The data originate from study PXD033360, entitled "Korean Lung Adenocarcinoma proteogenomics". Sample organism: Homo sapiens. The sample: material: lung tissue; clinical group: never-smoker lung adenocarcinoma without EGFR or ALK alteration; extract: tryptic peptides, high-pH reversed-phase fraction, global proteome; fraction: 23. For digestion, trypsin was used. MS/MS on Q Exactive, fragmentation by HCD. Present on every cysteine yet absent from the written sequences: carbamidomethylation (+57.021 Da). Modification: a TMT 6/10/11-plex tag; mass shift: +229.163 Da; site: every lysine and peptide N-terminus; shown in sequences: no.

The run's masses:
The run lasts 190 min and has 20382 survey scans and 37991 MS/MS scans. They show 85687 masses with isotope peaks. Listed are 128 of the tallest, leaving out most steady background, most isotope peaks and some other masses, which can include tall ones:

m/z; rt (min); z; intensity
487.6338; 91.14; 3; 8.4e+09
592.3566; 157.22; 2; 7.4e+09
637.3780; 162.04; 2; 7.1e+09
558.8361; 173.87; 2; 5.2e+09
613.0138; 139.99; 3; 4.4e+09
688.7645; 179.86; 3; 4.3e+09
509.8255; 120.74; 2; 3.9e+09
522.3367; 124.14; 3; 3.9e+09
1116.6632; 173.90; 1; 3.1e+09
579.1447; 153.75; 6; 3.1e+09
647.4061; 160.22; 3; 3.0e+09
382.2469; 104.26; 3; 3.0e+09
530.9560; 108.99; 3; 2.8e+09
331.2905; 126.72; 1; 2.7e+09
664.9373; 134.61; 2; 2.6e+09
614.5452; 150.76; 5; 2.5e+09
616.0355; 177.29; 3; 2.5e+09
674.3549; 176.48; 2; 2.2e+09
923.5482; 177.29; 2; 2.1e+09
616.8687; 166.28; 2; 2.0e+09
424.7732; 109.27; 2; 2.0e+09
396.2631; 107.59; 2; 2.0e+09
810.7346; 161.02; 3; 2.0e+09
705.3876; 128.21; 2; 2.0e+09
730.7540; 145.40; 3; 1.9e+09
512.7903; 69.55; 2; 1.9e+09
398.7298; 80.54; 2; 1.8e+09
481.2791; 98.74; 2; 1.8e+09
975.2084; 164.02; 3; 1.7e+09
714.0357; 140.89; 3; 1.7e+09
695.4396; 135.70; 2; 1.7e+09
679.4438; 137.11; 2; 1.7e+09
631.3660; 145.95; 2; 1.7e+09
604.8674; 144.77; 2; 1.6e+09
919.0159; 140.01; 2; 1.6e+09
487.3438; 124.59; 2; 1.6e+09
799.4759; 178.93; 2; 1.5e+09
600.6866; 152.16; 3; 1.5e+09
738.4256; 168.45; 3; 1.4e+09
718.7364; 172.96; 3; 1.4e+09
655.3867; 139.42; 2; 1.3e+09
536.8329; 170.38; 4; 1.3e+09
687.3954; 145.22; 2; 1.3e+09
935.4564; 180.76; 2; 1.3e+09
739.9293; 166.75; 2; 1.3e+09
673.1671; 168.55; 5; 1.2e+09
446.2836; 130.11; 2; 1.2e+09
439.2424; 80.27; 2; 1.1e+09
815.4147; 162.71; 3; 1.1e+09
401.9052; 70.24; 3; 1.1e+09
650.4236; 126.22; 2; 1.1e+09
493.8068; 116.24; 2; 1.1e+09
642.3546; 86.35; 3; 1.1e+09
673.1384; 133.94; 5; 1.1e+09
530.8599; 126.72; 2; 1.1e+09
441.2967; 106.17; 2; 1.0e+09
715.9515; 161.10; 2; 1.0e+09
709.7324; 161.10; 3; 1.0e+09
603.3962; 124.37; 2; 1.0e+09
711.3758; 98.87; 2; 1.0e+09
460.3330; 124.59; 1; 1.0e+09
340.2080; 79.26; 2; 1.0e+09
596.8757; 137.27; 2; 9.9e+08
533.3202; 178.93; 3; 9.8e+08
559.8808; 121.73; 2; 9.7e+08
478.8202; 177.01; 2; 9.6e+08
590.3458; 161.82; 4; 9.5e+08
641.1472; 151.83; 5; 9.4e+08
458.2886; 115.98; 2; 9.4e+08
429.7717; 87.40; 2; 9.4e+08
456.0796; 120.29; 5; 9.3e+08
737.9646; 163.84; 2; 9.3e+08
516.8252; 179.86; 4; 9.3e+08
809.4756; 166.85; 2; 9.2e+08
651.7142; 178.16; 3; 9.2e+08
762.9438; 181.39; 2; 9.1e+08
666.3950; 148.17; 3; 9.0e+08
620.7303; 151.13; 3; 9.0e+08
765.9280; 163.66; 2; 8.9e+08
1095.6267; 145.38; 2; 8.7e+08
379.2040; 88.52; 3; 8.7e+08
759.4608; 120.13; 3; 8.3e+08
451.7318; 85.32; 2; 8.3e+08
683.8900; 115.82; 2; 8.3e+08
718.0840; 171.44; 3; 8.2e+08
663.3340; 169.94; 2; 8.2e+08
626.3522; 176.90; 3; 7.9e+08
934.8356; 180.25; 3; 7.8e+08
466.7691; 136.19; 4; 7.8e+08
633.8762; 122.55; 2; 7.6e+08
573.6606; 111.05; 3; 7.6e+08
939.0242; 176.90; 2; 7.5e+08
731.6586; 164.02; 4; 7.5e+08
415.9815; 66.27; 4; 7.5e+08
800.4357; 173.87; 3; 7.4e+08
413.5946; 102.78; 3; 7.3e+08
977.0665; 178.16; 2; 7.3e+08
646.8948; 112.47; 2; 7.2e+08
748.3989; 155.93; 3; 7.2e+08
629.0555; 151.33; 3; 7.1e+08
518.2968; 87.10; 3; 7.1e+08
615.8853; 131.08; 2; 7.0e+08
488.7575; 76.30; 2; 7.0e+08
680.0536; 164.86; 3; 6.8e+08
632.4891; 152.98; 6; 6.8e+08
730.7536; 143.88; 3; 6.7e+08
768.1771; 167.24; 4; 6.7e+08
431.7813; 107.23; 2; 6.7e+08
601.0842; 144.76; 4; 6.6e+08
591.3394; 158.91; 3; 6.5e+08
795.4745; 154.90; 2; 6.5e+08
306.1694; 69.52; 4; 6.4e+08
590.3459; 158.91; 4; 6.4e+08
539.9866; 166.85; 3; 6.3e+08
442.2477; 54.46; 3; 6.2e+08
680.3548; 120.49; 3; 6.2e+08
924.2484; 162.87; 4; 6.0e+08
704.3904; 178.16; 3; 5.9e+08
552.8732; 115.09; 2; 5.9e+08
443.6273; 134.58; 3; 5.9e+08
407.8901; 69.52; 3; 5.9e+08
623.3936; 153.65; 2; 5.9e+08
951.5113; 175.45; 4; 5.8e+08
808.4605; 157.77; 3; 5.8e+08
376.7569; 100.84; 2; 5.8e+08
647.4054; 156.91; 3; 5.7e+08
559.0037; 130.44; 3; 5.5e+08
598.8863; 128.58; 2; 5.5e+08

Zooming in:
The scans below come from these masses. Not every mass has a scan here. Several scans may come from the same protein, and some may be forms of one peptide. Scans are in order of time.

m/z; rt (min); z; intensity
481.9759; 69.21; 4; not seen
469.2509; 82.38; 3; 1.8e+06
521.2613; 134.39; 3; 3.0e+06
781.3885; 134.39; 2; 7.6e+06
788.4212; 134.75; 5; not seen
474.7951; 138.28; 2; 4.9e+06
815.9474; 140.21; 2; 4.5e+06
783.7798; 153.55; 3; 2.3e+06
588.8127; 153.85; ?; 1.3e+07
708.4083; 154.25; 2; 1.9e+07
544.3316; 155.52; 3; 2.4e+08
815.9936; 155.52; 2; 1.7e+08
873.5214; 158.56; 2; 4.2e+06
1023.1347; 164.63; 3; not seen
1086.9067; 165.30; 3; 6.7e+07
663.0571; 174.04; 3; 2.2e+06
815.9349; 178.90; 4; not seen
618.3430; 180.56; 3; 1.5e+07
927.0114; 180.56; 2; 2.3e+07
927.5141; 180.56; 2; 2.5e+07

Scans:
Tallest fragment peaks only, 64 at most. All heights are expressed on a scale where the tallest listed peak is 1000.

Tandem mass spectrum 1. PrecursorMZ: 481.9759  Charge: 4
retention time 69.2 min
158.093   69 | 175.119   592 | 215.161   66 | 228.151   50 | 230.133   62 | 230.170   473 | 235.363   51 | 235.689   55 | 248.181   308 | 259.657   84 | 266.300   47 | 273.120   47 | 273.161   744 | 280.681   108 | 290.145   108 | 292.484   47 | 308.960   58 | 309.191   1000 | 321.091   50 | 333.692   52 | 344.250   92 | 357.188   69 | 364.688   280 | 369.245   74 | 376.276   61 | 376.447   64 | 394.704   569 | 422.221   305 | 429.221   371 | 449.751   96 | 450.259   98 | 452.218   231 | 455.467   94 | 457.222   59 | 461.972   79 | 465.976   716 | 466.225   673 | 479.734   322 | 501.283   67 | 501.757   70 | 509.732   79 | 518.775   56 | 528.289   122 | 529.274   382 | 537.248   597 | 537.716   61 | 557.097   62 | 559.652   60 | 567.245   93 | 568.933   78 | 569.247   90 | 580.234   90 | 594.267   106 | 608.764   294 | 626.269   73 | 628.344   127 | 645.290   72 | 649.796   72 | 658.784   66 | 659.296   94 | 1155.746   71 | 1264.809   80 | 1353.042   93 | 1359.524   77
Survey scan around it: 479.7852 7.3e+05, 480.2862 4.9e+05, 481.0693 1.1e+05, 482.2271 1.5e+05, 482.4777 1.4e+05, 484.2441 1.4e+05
Explained peaks:
- 158.093: y1-NH3
- 175.119: y1
- 230.170: tag ion
- 273.120: y2-NH3
- 273.161: y4^2
- 290.145: y2
- 394.704: y6^2
- 429.221: y3-NH3
- 452.218: y7^2
- 465.976: precursor-CH4SO^4
- 466.225: precursor-CH4SO^4 isotope
- 509.732: y8^2
- 528.289: b2-H2O
- 529.274: b2-NH3
- 567.245: y9^2
- 569.247: b7^2
- 626.269: b8^2
- 628.344: b3-NH3
Leading candidate: RCVM[+15.9949]DDDNEVRDR
Estimated confidence: 99%

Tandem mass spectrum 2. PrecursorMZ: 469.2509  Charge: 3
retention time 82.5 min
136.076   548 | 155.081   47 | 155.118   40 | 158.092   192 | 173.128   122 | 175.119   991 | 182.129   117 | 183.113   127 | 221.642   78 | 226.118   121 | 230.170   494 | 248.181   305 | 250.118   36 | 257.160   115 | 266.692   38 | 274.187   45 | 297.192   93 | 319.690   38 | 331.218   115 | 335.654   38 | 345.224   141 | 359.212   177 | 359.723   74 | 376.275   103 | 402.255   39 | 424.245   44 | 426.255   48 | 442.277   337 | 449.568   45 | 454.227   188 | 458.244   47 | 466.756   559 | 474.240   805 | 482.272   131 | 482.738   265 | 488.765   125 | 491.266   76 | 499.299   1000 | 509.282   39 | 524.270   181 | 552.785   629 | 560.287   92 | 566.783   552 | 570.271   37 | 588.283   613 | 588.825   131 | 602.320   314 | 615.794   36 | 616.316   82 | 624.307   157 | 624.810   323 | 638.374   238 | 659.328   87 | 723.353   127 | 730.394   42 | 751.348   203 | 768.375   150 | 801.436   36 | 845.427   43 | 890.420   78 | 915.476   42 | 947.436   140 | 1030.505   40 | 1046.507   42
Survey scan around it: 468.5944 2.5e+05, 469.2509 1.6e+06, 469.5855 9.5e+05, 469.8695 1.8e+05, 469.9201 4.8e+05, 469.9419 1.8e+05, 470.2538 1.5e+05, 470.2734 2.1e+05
Explained peaks:
- 136.076: imm(Y)
- 155.081: internal GP
- 158.092: y1-NH3
- 175.119: y1
- 221.642: y4^2
- 226.118: internal GPA
- 230.170: tag ion
- 257.160: y2-NH3
- 274.187: y2
- 319.690: y6-NH3^2
- 331.218: a1
- 345.224: y3
- 359.212: b1
- 442.277: y4
- 454.227: b5^2
- 458.244: y8-NH3^2
- 466.756: y8^2
- 474.240: b2
- 482.272: y5-NH3
- 482.738: b6^2
- 499.299: y5
- 524.270: y9^2
- 560.287: a3
- 566.783: b8^2
- 570.271: b3-H2O
- 588.283: b3
- 616.316: b9^2
- 638.374: y6-NH3
- 723.353: a4
- 751.348: b4
- 801.436: y7-NH3
- 890.420: b5-NH3
- 915.476: y8-NH3
- 947.436: b6-NH3
- 1030.505: y9-NH3
Leading candidate: EDNYRGPAVR
Estimated confidence: 99%

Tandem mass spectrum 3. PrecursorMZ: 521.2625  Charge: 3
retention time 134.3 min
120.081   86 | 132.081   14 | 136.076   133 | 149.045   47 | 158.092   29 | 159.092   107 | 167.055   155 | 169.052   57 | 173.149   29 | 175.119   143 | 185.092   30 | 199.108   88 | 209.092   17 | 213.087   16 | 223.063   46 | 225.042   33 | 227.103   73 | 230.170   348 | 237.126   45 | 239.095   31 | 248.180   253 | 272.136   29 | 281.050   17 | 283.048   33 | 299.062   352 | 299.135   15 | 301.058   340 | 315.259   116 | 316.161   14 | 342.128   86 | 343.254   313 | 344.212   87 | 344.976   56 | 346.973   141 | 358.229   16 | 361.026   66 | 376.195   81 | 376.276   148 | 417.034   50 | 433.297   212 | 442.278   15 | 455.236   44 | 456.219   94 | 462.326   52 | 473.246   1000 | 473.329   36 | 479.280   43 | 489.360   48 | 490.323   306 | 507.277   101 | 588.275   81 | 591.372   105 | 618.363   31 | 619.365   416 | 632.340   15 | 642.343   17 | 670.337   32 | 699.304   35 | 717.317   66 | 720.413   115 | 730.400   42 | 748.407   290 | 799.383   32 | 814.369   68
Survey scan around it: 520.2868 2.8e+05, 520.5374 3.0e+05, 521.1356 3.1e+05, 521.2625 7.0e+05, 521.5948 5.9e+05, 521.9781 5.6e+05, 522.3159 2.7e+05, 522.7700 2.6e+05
Explained peaks:
- 120.081: imm(F)
- 158.092: y1-NH3
- 175.119: y1
- 185.092: internal PS
- 199.108: internal EP-CO
- 209.092: internal EP-H2O
- 213.087: internal DP
- 227.103: internal EP
- 230.170: tag ion
- 237.126: y4^2
- 272.136: y2-NH3
- 299.135: internal PSN
- 315.259: a1
- 342.128: internal PED
- 343.254: b1
- 376.195: y3
- 455.236: y4-H2O
- 456.219: y4-NH3
- 462.326: a2
- 473.246: y4
- 490.323: b2
- 588.275: y5
- 591.372: a3
- 619.365: b3
- 699.304: y6-H2O
- 717.317: y6
- 720.413: a4
- 730.400: b4-H2O
- 748.407: b4
- 814.369: y7
Leading candidate: LFEEPEDPSNR
Estimated confidence: 99%

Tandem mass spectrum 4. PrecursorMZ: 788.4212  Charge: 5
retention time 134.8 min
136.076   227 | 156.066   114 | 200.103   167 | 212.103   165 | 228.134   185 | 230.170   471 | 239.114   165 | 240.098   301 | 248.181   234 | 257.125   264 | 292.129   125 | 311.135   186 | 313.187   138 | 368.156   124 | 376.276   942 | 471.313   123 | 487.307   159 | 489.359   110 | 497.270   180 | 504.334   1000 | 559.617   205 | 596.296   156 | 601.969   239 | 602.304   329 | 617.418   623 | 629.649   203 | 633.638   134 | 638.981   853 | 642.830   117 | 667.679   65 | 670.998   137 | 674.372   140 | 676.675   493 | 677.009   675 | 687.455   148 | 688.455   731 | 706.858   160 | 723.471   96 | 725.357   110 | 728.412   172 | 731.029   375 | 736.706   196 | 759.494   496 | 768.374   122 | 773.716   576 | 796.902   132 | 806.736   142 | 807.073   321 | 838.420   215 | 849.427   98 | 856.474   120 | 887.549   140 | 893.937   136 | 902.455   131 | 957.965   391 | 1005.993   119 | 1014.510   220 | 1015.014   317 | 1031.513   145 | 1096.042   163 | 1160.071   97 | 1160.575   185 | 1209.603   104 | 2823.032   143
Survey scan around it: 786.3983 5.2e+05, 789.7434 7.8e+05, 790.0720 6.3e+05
Explained peaks:
- 136.076: imm(Y)
- 230.170: tag ion
- 313.187: internal QLA
- 376.276: y1
- 471.313: b2
- 487.307: y2-NH3
- 497.270: b6^2
- 504.334: y2
- 617.418: y3
- 642.830: b8^2
- 688.455: y4
- 706.858: b9^2
- 728.412: b4
- 759.494: y5
- 856.474: b5
- 887.549: y6
Leading candidate: QLQEQHYQQYM[+15.9949]QQLYQVQLAQQQAALQK with an M+1 precursor
Estimated confidence: 80%

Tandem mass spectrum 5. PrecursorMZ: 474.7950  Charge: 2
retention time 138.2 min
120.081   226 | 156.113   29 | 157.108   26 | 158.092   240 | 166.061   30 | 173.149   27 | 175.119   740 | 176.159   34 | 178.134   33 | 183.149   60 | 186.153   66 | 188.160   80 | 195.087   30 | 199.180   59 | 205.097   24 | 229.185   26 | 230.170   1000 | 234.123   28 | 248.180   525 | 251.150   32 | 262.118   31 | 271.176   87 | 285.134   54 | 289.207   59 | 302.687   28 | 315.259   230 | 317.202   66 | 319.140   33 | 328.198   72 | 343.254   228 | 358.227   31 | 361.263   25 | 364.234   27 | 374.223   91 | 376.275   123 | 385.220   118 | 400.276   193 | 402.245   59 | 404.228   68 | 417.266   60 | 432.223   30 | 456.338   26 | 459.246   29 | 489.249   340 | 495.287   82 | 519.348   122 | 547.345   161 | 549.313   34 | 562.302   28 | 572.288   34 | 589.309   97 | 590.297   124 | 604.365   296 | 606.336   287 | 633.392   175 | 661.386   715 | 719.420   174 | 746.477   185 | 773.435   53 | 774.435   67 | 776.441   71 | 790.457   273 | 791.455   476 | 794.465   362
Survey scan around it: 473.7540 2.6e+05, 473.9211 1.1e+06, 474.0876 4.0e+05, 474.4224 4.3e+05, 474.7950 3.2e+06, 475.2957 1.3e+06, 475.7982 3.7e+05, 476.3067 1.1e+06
Explained peaks:
- 120.081: imm(F)
- 157.108: y1-H2O
- 158.092: y1-NH3
- 175.119: y1
- 205.097: internal GF
- 230.170: tag ion
- 262.118: internal GFG
- 271.176: y2-NH3
- 315.259: a1
- 319.140: internal GFGG
- 328.198: y3-NH3
- 343.254: b1
- 385.220: y4-NH3
- 400.276: b2
- 402.245: y4
- 519.348: a3
- 547.345: b3
- 549.313: y5
- 589.309: y6-NH3
- 604.365: b4
- 606.336: y6
- 633.392: a5
- 661.386: b5
Leading candidate: LGFGGLR
Estimated confidence: 99%

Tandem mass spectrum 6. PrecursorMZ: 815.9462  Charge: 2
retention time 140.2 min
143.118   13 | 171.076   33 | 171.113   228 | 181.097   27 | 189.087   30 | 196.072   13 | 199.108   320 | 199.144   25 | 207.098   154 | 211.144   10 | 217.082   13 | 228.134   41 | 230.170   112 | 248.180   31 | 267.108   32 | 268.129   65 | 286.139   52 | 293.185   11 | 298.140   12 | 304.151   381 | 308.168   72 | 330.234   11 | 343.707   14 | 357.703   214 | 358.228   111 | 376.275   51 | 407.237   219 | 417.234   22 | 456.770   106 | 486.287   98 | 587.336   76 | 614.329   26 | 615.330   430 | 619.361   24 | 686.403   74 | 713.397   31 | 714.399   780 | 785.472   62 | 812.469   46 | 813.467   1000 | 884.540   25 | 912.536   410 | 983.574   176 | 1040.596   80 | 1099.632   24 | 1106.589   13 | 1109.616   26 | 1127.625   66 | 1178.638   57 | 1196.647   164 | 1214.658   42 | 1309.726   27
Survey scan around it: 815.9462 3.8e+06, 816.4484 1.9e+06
Explained peaks:
- 143.118: internal VA-CO
- 171.113: internal VA
- 181.097: internal PT-H2O
- 189.087: y2-H2O
- 199.108: internal PT
- 199.144: internal VV
- 207.098: y2
- 211.144: internal LP
- 228.134: internal VAG
- 230.170: tag ion
- 286.139: y3-H2O
- 304.151: y3
- 330.234: a1
- 358.228: b1
- 417.234: y4
- 486.287: b2
- 587.336: a3
- 615.330: b3
- 686.403: a4
- 714.399: b4
- 785.472: a5
- 813.467: b5
- 884.540: a6
- 912.536: b6
- 983.574: b7
- 1040.596: b8
- 1099.632: a9
- 1109.616: b9-H2O
- 1127.625: b9
- 1196.647: b10-H2O
- 1214.658: b10
- 1309.726: b11-H2O
Leading candidate: QQEVVVAGSSLPTS
Estimated confidence: 99%

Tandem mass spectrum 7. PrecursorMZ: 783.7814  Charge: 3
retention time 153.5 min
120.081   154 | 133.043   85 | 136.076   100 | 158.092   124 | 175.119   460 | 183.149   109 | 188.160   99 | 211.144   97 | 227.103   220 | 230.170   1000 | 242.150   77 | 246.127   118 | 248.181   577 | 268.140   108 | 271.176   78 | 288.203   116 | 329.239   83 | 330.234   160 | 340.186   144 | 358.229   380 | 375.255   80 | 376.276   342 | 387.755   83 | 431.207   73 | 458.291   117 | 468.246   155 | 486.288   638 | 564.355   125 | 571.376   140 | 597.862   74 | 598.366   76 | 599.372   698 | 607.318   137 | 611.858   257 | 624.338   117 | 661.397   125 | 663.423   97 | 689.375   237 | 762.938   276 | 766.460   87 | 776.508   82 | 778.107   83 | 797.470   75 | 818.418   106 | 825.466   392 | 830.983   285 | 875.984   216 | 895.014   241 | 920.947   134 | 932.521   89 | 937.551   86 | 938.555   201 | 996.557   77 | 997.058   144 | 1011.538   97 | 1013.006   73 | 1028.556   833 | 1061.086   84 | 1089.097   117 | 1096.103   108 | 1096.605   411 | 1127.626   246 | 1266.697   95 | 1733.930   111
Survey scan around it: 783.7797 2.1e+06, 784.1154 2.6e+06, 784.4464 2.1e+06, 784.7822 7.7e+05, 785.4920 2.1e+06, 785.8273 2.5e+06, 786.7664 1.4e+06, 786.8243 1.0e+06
Explained peaks:
- 133.043: imm(C(cam))
- 158.092: y1-NH3
- 175.119: y1
- 183.149: internal LP-CO
- 211.144: internal LP
- 227.103: internal PE
- 230.170: tag ion
- 242.150: internal QL
- 271.176: y2-NH3
- 288.203: y2
- 330.234: a1
- 340.186: internal LPE
- 358.229: b1
- 431.207: y3-NH3
- 458.291: a2
- 468.246: internal QLPE
- 486.288: b2
- 571.376: a3
- 599.372: b3
- 611.858: b8^2
- 661.397: b9^2
- 689.375: y5
- 762.938: y12^2
- 766.460: b11^2
- 778.107: precursor-NH3^3
- 797.470: a5
- 818.418: y6
- 825.466: b5
- 830.983: b12^2
- 875.984: y14^2
- 895.014: b13^2
- 932.521: y15^2
- 938.555: b6
- 996.557: y16^2
- 997.058: y16^2 isotope
- 1011.538: y8-NH3
- 1028.556: y8
- 1127.626: y9
- 1266.697: y10-NH3
- 1733.930: y14-NH3
Leading candidate: QQLPEIQRVPLEQLCLR
Estimated confidence: 99%

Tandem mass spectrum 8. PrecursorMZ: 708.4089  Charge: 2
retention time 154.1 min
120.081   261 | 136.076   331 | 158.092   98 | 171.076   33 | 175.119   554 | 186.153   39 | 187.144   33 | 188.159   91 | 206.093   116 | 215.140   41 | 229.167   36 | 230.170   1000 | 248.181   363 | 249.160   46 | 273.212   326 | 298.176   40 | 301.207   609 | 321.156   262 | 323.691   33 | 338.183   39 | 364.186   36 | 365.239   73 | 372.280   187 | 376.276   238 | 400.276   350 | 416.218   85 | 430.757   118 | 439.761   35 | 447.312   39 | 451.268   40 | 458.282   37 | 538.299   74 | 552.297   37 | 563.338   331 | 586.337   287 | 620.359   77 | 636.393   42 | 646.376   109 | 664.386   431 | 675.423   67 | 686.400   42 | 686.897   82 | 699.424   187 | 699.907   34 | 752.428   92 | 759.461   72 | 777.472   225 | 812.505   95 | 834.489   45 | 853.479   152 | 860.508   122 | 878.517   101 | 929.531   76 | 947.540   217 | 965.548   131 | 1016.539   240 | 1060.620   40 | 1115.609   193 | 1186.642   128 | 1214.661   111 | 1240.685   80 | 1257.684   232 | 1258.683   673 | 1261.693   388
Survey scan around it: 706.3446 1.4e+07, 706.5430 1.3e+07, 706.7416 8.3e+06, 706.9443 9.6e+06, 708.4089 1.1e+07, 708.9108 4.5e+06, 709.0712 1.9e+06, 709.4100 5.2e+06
Explained peaks:
- 136.076: imm(Y)
- 158.092: y1-NH3
- 175.119: y1
- 187.144: internal TL-CO
- 215.140: internal TL
- 230.170: tag ion
- 273.212: a1
- 301.207: b1
- 321.156: y2-NH3
- 338.183: y2
- 364.186: internal VYT
- 372.280: a2
- 400.276: b2
- 451.268: y3
- 538.299: y4
- 563.338: b3
- 636.393: a4
- 646.376: b4-H2O
- 664.386: b4
- 752.428: y6
- 759.461: b5-H2O
- 777.472: b5
- 853.479: y7
- 860.508: b6-H2O
- 878.517: b6
- 947.540: b7-H2O
- 965.548: b7
- 1016.539: y8
- 1060.620: b8-H2O
- 1115.609: y9
Leading candidate: AVYTLTSLYR
Estimated confidence: 99%

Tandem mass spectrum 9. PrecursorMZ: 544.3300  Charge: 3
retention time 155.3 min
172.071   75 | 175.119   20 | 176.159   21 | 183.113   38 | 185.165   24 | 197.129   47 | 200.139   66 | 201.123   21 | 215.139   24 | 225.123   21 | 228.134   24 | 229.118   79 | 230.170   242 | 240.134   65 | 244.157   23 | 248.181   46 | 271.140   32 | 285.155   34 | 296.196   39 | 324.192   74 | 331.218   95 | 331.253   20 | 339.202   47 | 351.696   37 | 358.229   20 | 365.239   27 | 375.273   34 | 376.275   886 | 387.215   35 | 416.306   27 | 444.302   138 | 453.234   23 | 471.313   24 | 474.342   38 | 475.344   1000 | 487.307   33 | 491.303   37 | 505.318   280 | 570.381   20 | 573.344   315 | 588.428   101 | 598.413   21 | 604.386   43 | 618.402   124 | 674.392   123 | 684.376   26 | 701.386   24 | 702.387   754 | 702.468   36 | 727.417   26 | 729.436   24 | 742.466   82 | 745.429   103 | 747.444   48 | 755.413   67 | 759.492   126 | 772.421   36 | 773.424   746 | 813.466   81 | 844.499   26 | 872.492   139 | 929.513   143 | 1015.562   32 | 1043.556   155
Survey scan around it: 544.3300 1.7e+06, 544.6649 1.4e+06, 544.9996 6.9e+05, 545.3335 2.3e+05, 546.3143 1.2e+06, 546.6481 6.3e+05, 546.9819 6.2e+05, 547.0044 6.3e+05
Explained peaks:
- 172.071: internal GN
- 200.139: internal NI-CO
- 228.134: internal NI
- 230.170: tag ion
- 271.140: internal VGN
- 285.155: internal GNI
- 331.218: b1
- 376.275: y1
- 416.306: a2
- 444.302: b2
- 475.344: y2
- 573.344: b3
- 588.428: y3
- 674.392: a4
- 684.376: b4-H2O
- 702.387: b4
- 702.468: y4
- 742.466: y5-NH3
- 745.429: a5
- 755.413: b5-H2O
- 759.492: y5
- 773.424: b5
- 844.499: a6
- 872.492: b6
- 929.513: b7
- 1015.562: a8
- 1043.556: b8
Leading candidate: TLEEAVGNIVK
Estimated confidence: 99%

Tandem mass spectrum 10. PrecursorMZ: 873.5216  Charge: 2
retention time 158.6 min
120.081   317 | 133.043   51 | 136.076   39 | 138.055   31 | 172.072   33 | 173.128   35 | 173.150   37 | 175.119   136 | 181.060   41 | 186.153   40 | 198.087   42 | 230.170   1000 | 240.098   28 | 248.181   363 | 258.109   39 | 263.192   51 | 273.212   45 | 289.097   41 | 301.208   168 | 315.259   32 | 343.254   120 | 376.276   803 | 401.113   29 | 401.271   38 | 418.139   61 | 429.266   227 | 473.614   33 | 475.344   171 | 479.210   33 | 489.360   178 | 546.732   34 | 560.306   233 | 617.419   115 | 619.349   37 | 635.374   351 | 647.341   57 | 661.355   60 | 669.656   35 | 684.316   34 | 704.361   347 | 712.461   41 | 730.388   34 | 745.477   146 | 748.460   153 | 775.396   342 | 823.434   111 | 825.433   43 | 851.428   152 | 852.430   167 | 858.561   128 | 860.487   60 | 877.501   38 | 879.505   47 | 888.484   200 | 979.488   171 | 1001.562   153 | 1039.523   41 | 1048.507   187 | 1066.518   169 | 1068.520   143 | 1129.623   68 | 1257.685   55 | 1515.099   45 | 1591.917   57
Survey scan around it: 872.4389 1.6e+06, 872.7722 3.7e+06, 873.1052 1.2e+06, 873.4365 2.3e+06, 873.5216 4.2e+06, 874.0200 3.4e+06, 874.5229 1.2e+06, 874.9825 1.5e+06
Explained peaks:
- 230.170: tag ion
- 273.212: a1
- 301.208: b1
- 376.276: y1
- 401.271: a2
- 429.266: b2
- 489.360: y2
- 560.306: b3
- 617.419: y3
- 661.355: b4
- 745.477: y4
- 775.396: b5
- 858.561: y5
- 860.487: a6
- 888.484: b6
- 1001.562: b7
- 1129.623: b8
- 1257.685: b9
Leading candidate: AQMTNILQQIK
Estimated confidence: 99%

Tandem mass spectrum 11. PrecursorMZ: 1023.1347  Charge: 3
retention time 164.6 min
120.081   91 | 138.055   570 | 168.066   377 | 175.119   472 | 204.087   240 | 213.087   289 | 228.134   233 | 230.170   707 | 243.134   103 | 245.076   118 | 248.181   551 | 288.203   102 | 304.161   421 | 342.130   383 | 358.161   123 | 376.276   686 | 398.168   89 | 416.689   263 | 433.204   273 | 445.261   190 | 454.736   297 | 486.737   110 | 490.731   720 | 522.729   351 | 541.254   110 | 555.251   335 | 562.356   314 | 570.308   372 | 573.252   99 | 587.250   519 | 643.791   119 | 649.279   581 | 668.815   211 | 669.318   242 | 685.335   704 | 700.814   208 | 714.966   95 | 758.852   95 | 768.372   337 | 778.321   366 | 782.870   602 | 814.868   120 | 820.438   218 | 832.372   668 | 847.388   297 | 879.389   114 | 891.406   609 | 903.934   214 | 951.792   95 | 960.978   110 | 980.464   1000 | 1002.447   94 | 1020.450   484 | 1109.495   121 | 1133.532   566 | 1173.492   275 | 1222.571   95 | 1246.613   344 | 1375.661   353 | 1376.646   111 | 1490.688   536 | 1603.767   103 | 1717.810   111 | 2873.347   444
Explained peaks:
- 175.119: y1
- 230.170: tag ion
- 304.161: y2
- 342.130: internal PDE
- 358.161: internal DEI
- 433.204: y3
- 570.308: b4-CH4SO
- 649.279: y5
- 685.335: b5-CH4SO
- 778.321: y6
- 832.372: b6-CH4SO
- 891.406: y7
- 980.464: y16^2
- 1002.447: y8-H2O
- 1020.450: y8
- 1133.532: y9
- 1173.492: b9-CH4SO
- 1246.613: y10
- 1375.661: y11
- 1490.688: y12
- 1603.767: y13
- 1717.810: y14
Leading candidate: GM[+15.9949]EADM[+15.9949]PDEINIDELLELESEEER
Estimated confidence: 99%

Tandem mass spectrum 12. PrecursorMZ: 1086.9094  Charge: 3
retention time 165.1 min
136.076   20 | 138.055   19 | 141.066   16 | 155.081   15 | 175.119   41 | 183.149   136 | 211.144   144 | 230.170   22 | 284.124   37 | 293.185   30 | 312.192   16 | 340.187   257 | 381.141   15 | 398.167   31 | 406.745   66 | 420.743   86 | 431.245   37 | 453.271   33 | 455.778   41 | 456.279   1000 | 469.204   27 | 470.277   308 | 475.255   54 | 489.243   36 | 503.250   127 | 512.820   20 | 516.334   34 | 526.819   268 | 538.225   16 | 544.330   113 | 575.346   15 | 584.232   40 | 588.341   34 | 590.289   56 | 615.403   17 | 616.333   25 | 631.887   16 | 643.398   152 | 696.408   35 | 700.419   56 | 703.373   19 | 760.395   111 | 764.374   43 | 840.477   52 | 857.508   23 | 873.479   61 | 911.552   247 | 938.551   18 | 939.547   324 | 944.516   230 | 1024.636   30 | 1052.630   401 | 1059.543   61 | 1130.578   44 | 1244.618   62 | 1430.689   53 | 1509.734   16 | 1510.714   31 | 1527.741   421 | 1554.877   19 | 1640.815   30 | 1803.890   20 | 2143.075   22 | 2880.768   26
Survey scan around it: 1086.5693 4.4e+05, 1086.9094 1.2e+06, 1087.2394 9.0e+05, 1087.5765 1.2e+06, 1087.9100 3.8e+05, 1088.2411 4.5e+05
Explained peaks:
- 136.076: imm(Y)
- 175.119: y1
- 230.170: tag ion
- 284.124: internal PGE
- 340.187: internal PLE
- 398.167: internal PGEN
- 431.245: b2
- 453.271: internal IPLE
- 469.204: internal PGENA
- 489.243: y4
- 503.250: internal PLEY
- 516.334: a3
- 544.330: b3
- 584.232: internal PGENAD
- 590.289: y5
- 615.403: a4
- 616.333: internal PLEYL
- 643.398: b4
- 700.419: b5
- 703.373: y6
- 760.395: y7
- 764.374: y15^2
- 840.477: b7-CH4SO
- 873.479: y8
- 939.547: b8-CH4SO
- 944.516: y9
- 1052.630: b9-CH4SO
- 1059.543: y10
- 1130.578: y11
- 1244.618: y12
- 1430.689: y14
- 1509.734: y15-H2O
- 1510.714: y15-NH3
- 1527.741: y15
- 1554.877: b13-CH4SO
- 1640.815: y16
- 1803.890: y17
- 2143.075: y20
Leading candidate: SNLVGM[+15.9949]GVIPLEYLPGENADALGLTGQER
Estimated confidence: 90%

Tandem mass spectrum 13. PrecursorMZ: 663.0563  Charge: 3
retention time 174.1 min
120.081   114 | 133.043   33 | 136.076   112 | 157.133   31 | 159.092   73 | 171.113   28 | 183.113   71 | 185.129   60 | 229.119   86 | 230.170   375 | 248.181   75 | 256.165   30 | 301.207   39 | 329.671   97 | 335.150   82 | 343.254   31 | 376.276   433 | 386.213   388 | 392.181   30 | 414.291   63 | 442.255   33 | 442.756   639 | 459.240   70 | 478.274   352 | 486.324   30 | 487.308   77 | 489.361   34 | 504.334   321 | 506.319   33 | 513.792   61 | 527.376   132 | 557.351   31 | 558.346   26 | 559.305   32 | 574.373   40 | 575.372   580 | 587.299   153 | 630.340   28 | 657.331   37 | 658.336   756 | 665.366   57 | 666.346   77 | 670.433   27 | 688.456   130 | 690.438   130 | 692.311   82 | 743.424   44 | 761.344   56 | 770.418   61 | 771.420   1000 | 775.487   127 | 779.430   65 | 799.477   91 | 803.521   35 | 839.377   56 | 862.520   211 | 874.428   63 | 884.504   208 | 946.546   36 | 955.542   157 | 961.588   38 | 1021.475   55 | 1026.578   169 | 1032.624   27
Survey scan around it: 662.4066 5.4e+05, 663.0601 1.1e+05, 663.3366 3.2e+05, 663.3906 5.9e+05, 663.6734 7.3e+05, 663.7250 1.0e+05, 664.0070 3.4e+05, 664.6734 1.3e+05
Explained peaks:
- 157.133: internal AI-CO
- 171.113: internal AV
- 185.129: internal AI
- 230.170: tag ion
- 256.165: internal AAI
- 376.276: y1
- 459.240: b2
- 486.324: y2-H2O
- 487.308: y2-NH3
- 504.334: y2
- 558.346: y3-NH3
- 559.305: a4
- 575.372: y3
- 587.299: b4
- 630.340: a5
- 658.336: b5
- 688.456: y4
- 743.424: a6
- 771.420: b6
- 775.487: y5
- 862.520: y6
- 884.504: b7
- 955.542: b8
- 961.588: y7
- 1026.578: b9
- 1032.624: y8
Leading candidate: NDGAAILAAVSSIAQK
Estimated confidence: 99%

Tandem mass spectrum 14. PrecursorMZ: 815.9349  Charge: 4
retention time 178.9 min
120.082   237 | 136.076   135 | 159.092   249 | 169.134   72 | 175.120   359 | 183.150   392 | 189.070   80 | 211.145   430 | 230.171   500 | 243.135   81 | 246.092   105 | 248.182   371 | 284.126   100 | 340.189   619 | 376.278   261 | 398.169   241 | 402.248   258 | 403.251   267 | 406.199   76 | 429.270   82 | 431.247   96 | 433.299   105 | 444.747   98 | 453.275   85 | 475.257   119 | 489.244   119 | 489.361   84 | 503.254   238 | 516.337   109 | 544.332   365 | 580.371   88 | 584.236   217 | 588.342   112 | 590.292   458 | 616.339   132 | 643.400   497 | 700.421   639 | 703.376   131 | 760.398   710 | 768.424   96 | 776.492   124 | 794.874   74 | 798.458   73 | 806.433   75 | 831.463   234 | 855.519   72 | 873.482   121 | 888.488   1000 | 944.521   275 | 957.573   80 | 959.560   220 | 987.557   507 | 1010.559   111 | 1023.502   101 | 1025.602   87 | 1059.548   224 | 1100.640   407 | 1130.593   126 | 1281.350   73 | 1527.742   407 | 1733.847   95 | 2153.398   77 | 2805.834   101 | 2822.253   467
Explained peaks:
- 136.076: imm(Y)
- 175.120: y1
- 183.150: internal LP-CO
- 189.070: internal GM
- 211.145: internal LP
- 230.171: tag ion
- 243.135: internal LE
- 246.092: internal GMG
- 284.126: internal PGE
- 398.169: internal PGEN
- 403.251: a2
- 406.199: internal LEY
- 431.247: b2
- 489.244: y4
- 503.254: internal EYLP
- 516.337: a3
- 544.332: b3
- 584.236: internal PGENAD
- 590.292: y5
- 643.400: b4
- 700.421: b5
- 703.376: y6
- 760.398: y7
- 831.463: b6
- 873.482: y8
- 888.488: b7
- 944.521: y9
- 959.560: a8
- 987.557: b8
- 1059.548: y10
- 1100.640: b9
- 1130.593: y11
- 1527.742: y15
Leading candidate: SNLVGMGVIP[+15.9949]LEYLPGENADALGLTGQER with an M+2 precursor
Estimated confidence: 55%
Other possibilities: SNLVGMGVIPLEYLP[+15.9949]GENADALGLTGQER with an M+2 precursor, probability 30%

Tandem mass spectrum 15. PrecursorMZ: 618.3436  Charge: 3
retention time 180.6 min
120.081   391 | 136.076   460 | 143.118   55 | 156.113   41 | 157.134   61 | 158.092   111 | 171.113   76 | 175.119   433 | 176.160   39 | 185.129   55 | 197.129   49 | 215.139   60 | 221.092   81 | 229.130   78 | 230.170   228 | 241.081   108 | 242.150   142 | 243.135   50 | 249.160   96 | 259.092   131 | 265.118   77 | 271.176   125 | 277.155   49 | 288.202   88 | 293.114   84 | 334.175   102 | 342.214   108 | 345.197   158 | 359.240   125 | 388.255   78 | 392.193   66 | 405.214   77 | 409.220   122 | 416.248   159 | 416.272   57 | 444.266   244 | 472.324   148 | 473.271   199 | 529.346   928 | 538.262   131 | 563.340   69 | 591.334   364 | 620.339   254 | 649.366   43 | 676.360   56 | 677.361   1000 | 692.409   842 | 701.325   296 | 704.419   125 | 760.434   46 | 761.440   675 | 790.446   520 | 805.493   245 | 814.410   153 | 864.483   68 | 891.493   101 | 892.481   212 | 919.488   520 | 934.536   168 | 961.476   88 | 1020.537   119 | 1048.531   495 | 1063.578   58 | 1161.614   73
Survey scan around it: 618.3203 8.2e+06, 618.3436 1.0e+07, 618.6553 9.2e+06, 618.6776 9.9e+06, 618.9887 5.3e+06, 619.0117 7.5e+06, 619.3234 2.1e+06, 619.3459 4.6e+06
Explained peaks:
- 120.081: imm(F)
- 136.076: imm(Y)
- 143.118: internal GL-CO
- 157.134: internal LA-CO
- 158.092: y1-NH3
- 171.113: internal GL
- 175.119: y1
- 185.129: internal LA
- 215.139: internal LE-CO
- 221.092: internal YG
- 230.170: tag ion
- 241.081: internal EE-H2O
- 242.150: internal GLA
- 243.135: internal LE
- 249.160: internal LY-CO
- 259.092: internal EE
- 271.176: y2-NH3
- 277.155: internal LY
- 288.202: y2
- 334.175: internal LYG
- 342.214: y3-NH3
- 359.240: y3
- 388.255: a1
- 405.214: internal YGLA
- 416.248: b1
- 472.324: y4
- 473.271: b2
- 529.346: y5
- 620.339: b3
- 649.366: a4
- 677.361: b4
- 692.409: y6
- 790.446: b5
- 805.493: y7
- 891.493: a6
- 919.488: b6
- 934.536: y8
- 1020.537: a7
- 1048.531: b7
- 1063.578: y9
- 1161.614: b8
Leading candidate: WGFGLEELYGLALR
Estimated confidence: 99%

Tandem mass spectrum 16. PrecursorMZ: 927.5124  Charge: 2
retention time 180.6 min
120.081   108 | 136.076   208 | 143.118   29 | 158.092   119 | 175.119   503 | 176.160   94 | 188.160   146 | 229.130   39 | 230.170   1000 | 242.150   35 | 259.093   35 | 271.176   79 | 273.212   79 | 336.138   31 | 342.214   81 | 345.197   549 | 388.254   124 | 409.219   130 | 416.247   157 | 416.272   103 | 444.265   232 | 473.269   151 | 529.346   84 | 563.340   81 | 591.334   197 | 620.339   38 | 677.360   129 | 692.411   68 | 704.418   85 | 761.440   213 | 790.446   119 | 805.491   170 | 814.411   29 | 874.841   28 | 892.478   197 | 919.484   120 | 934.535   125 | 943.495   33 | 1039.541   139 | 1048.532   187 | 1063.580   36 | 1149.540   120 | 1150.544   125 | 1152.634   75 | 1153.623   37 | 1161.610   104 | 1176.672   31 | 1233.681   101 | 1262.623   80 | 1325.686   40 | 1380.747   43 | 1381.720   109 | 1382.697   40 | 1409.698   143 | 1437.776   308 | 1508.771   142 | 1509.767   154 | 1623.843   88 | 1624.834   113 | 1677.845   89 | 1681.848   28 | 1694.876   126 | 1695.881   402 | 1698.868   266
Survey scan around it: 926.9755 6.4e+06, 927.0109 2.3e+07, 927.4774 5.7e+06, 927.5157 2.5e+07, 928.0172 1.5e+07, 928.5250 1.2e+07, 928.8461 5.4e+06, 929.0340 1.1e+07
Explained peaks:
- 120.081: imm(F)
- 136.076: imm(Y)
- 158.092: y1-NH3
- 175.119: y1
- 230.170: tag ion
- 242.150: internal GLA
- 271.176: y2-NH3
- 342.214: y3-NH3
- 388.254: a1
- 416.247: b1
- 473.269: b2
- 529.346: y5
- 620.339: b3
- 677.360: b4
- 692.411: y6
- 790.446: b5
- 805.491: y7
- 919.484: b6
- 934.535: y8
- 1048.532: b7
- 1063.580: y9
- 1161.610: b8
- 1176.672: y10
- 1233.681: y11
- 1380.747: y12
- 1381.720: b10
- 1437.776: y13
Leading candidate: WGFGLEELYGLALR with an M+1 precursor
Estimated confidence: 99%

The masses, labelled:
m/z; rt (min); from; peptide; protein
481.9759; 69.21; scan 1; RCVM[+15.9949]DDDNEVRDR; COPG1
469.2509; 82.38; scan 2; EDNYRGPAVR; COPG1
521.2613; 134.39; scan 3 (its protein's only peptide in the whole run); LFEEPEDPSNR; PPP2R2A (or a close relative) (rests on one peptide)
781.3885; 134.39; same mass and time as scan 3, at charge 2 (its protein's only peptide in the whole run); LFEEPEDPSNR; PPP2R2A (or a close relative) (rests on one peptide)
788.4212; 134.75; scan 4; QLQEQHYQQYM[+15.9949]QQLYQVQLAQQQAALQK with an M+1 precursor (uncertain); ACBD3, if the peptide is right
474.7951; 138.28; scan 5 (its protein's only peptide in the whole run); LGFGGLR; PDXP (rests on one peptide)
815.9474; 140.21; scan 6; QQEVVVAGSSLPTS; ACBD3
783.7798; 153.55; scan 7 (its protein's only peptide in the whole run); QQLPEIQRVPLEQLCLR; DHX57 (rests on one peptide)
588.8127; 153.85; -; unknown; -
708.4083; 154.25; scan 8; AVYTLTSLYR; DIABLO
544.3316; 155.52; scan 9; TLEEAVGNIVK; COPG1
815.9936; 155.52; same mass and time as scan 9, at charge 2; TLEEAVGNIVK; COPG1
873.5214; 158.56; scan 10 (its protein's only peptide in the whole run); AQMTNILQQIK; RNF214 (rests on one peptide)
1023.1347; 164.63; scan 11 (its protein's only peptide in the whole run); GM[+15.9949]EADM[+15.9949]PDEINIDELLELESEEER; PPP1R14A (rests on one peptide)
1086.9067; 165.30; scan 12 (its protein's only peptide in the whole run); SNLVGM[+15.9949]GVIPLEYLPGENADALGLTGQER; ACO1 (rests on one peptide)
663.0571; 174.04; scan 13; NDGAAILAAVSSIAQK; NDUFS1
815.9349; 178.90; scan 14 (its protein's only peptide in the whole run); SNLVGMGVIP[+15.9949]LEYLPGENADALGLTGQER with an M+2 precursor (site uncertain); ACO1 (rests on one peptide)
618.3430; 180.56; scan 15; WGFGLEELYGLALR; ACBD3
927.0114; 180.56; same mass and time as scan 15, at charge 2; WGFGLEELYGLALR; ACBD3
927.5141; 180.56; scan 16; WGFGLEELYGLALR with an M+1 precursor; ACBD3

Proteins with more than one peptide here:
- Scans 1, 2 and 9: 3 peptides of Coatomer subunit gamma-1 (COPG1, Q9Y678). These scans cover residues 117-126, 515-527 and 796-806 of its 874 residues.
- Scans 6, 15 and 16: 2 peptides of Golgi resident protein GCP60 (ACBD3, Q9H3P7). These scans cover residues 79-92 and 307-320 of its 528 residues. Scan 4 may belong here too.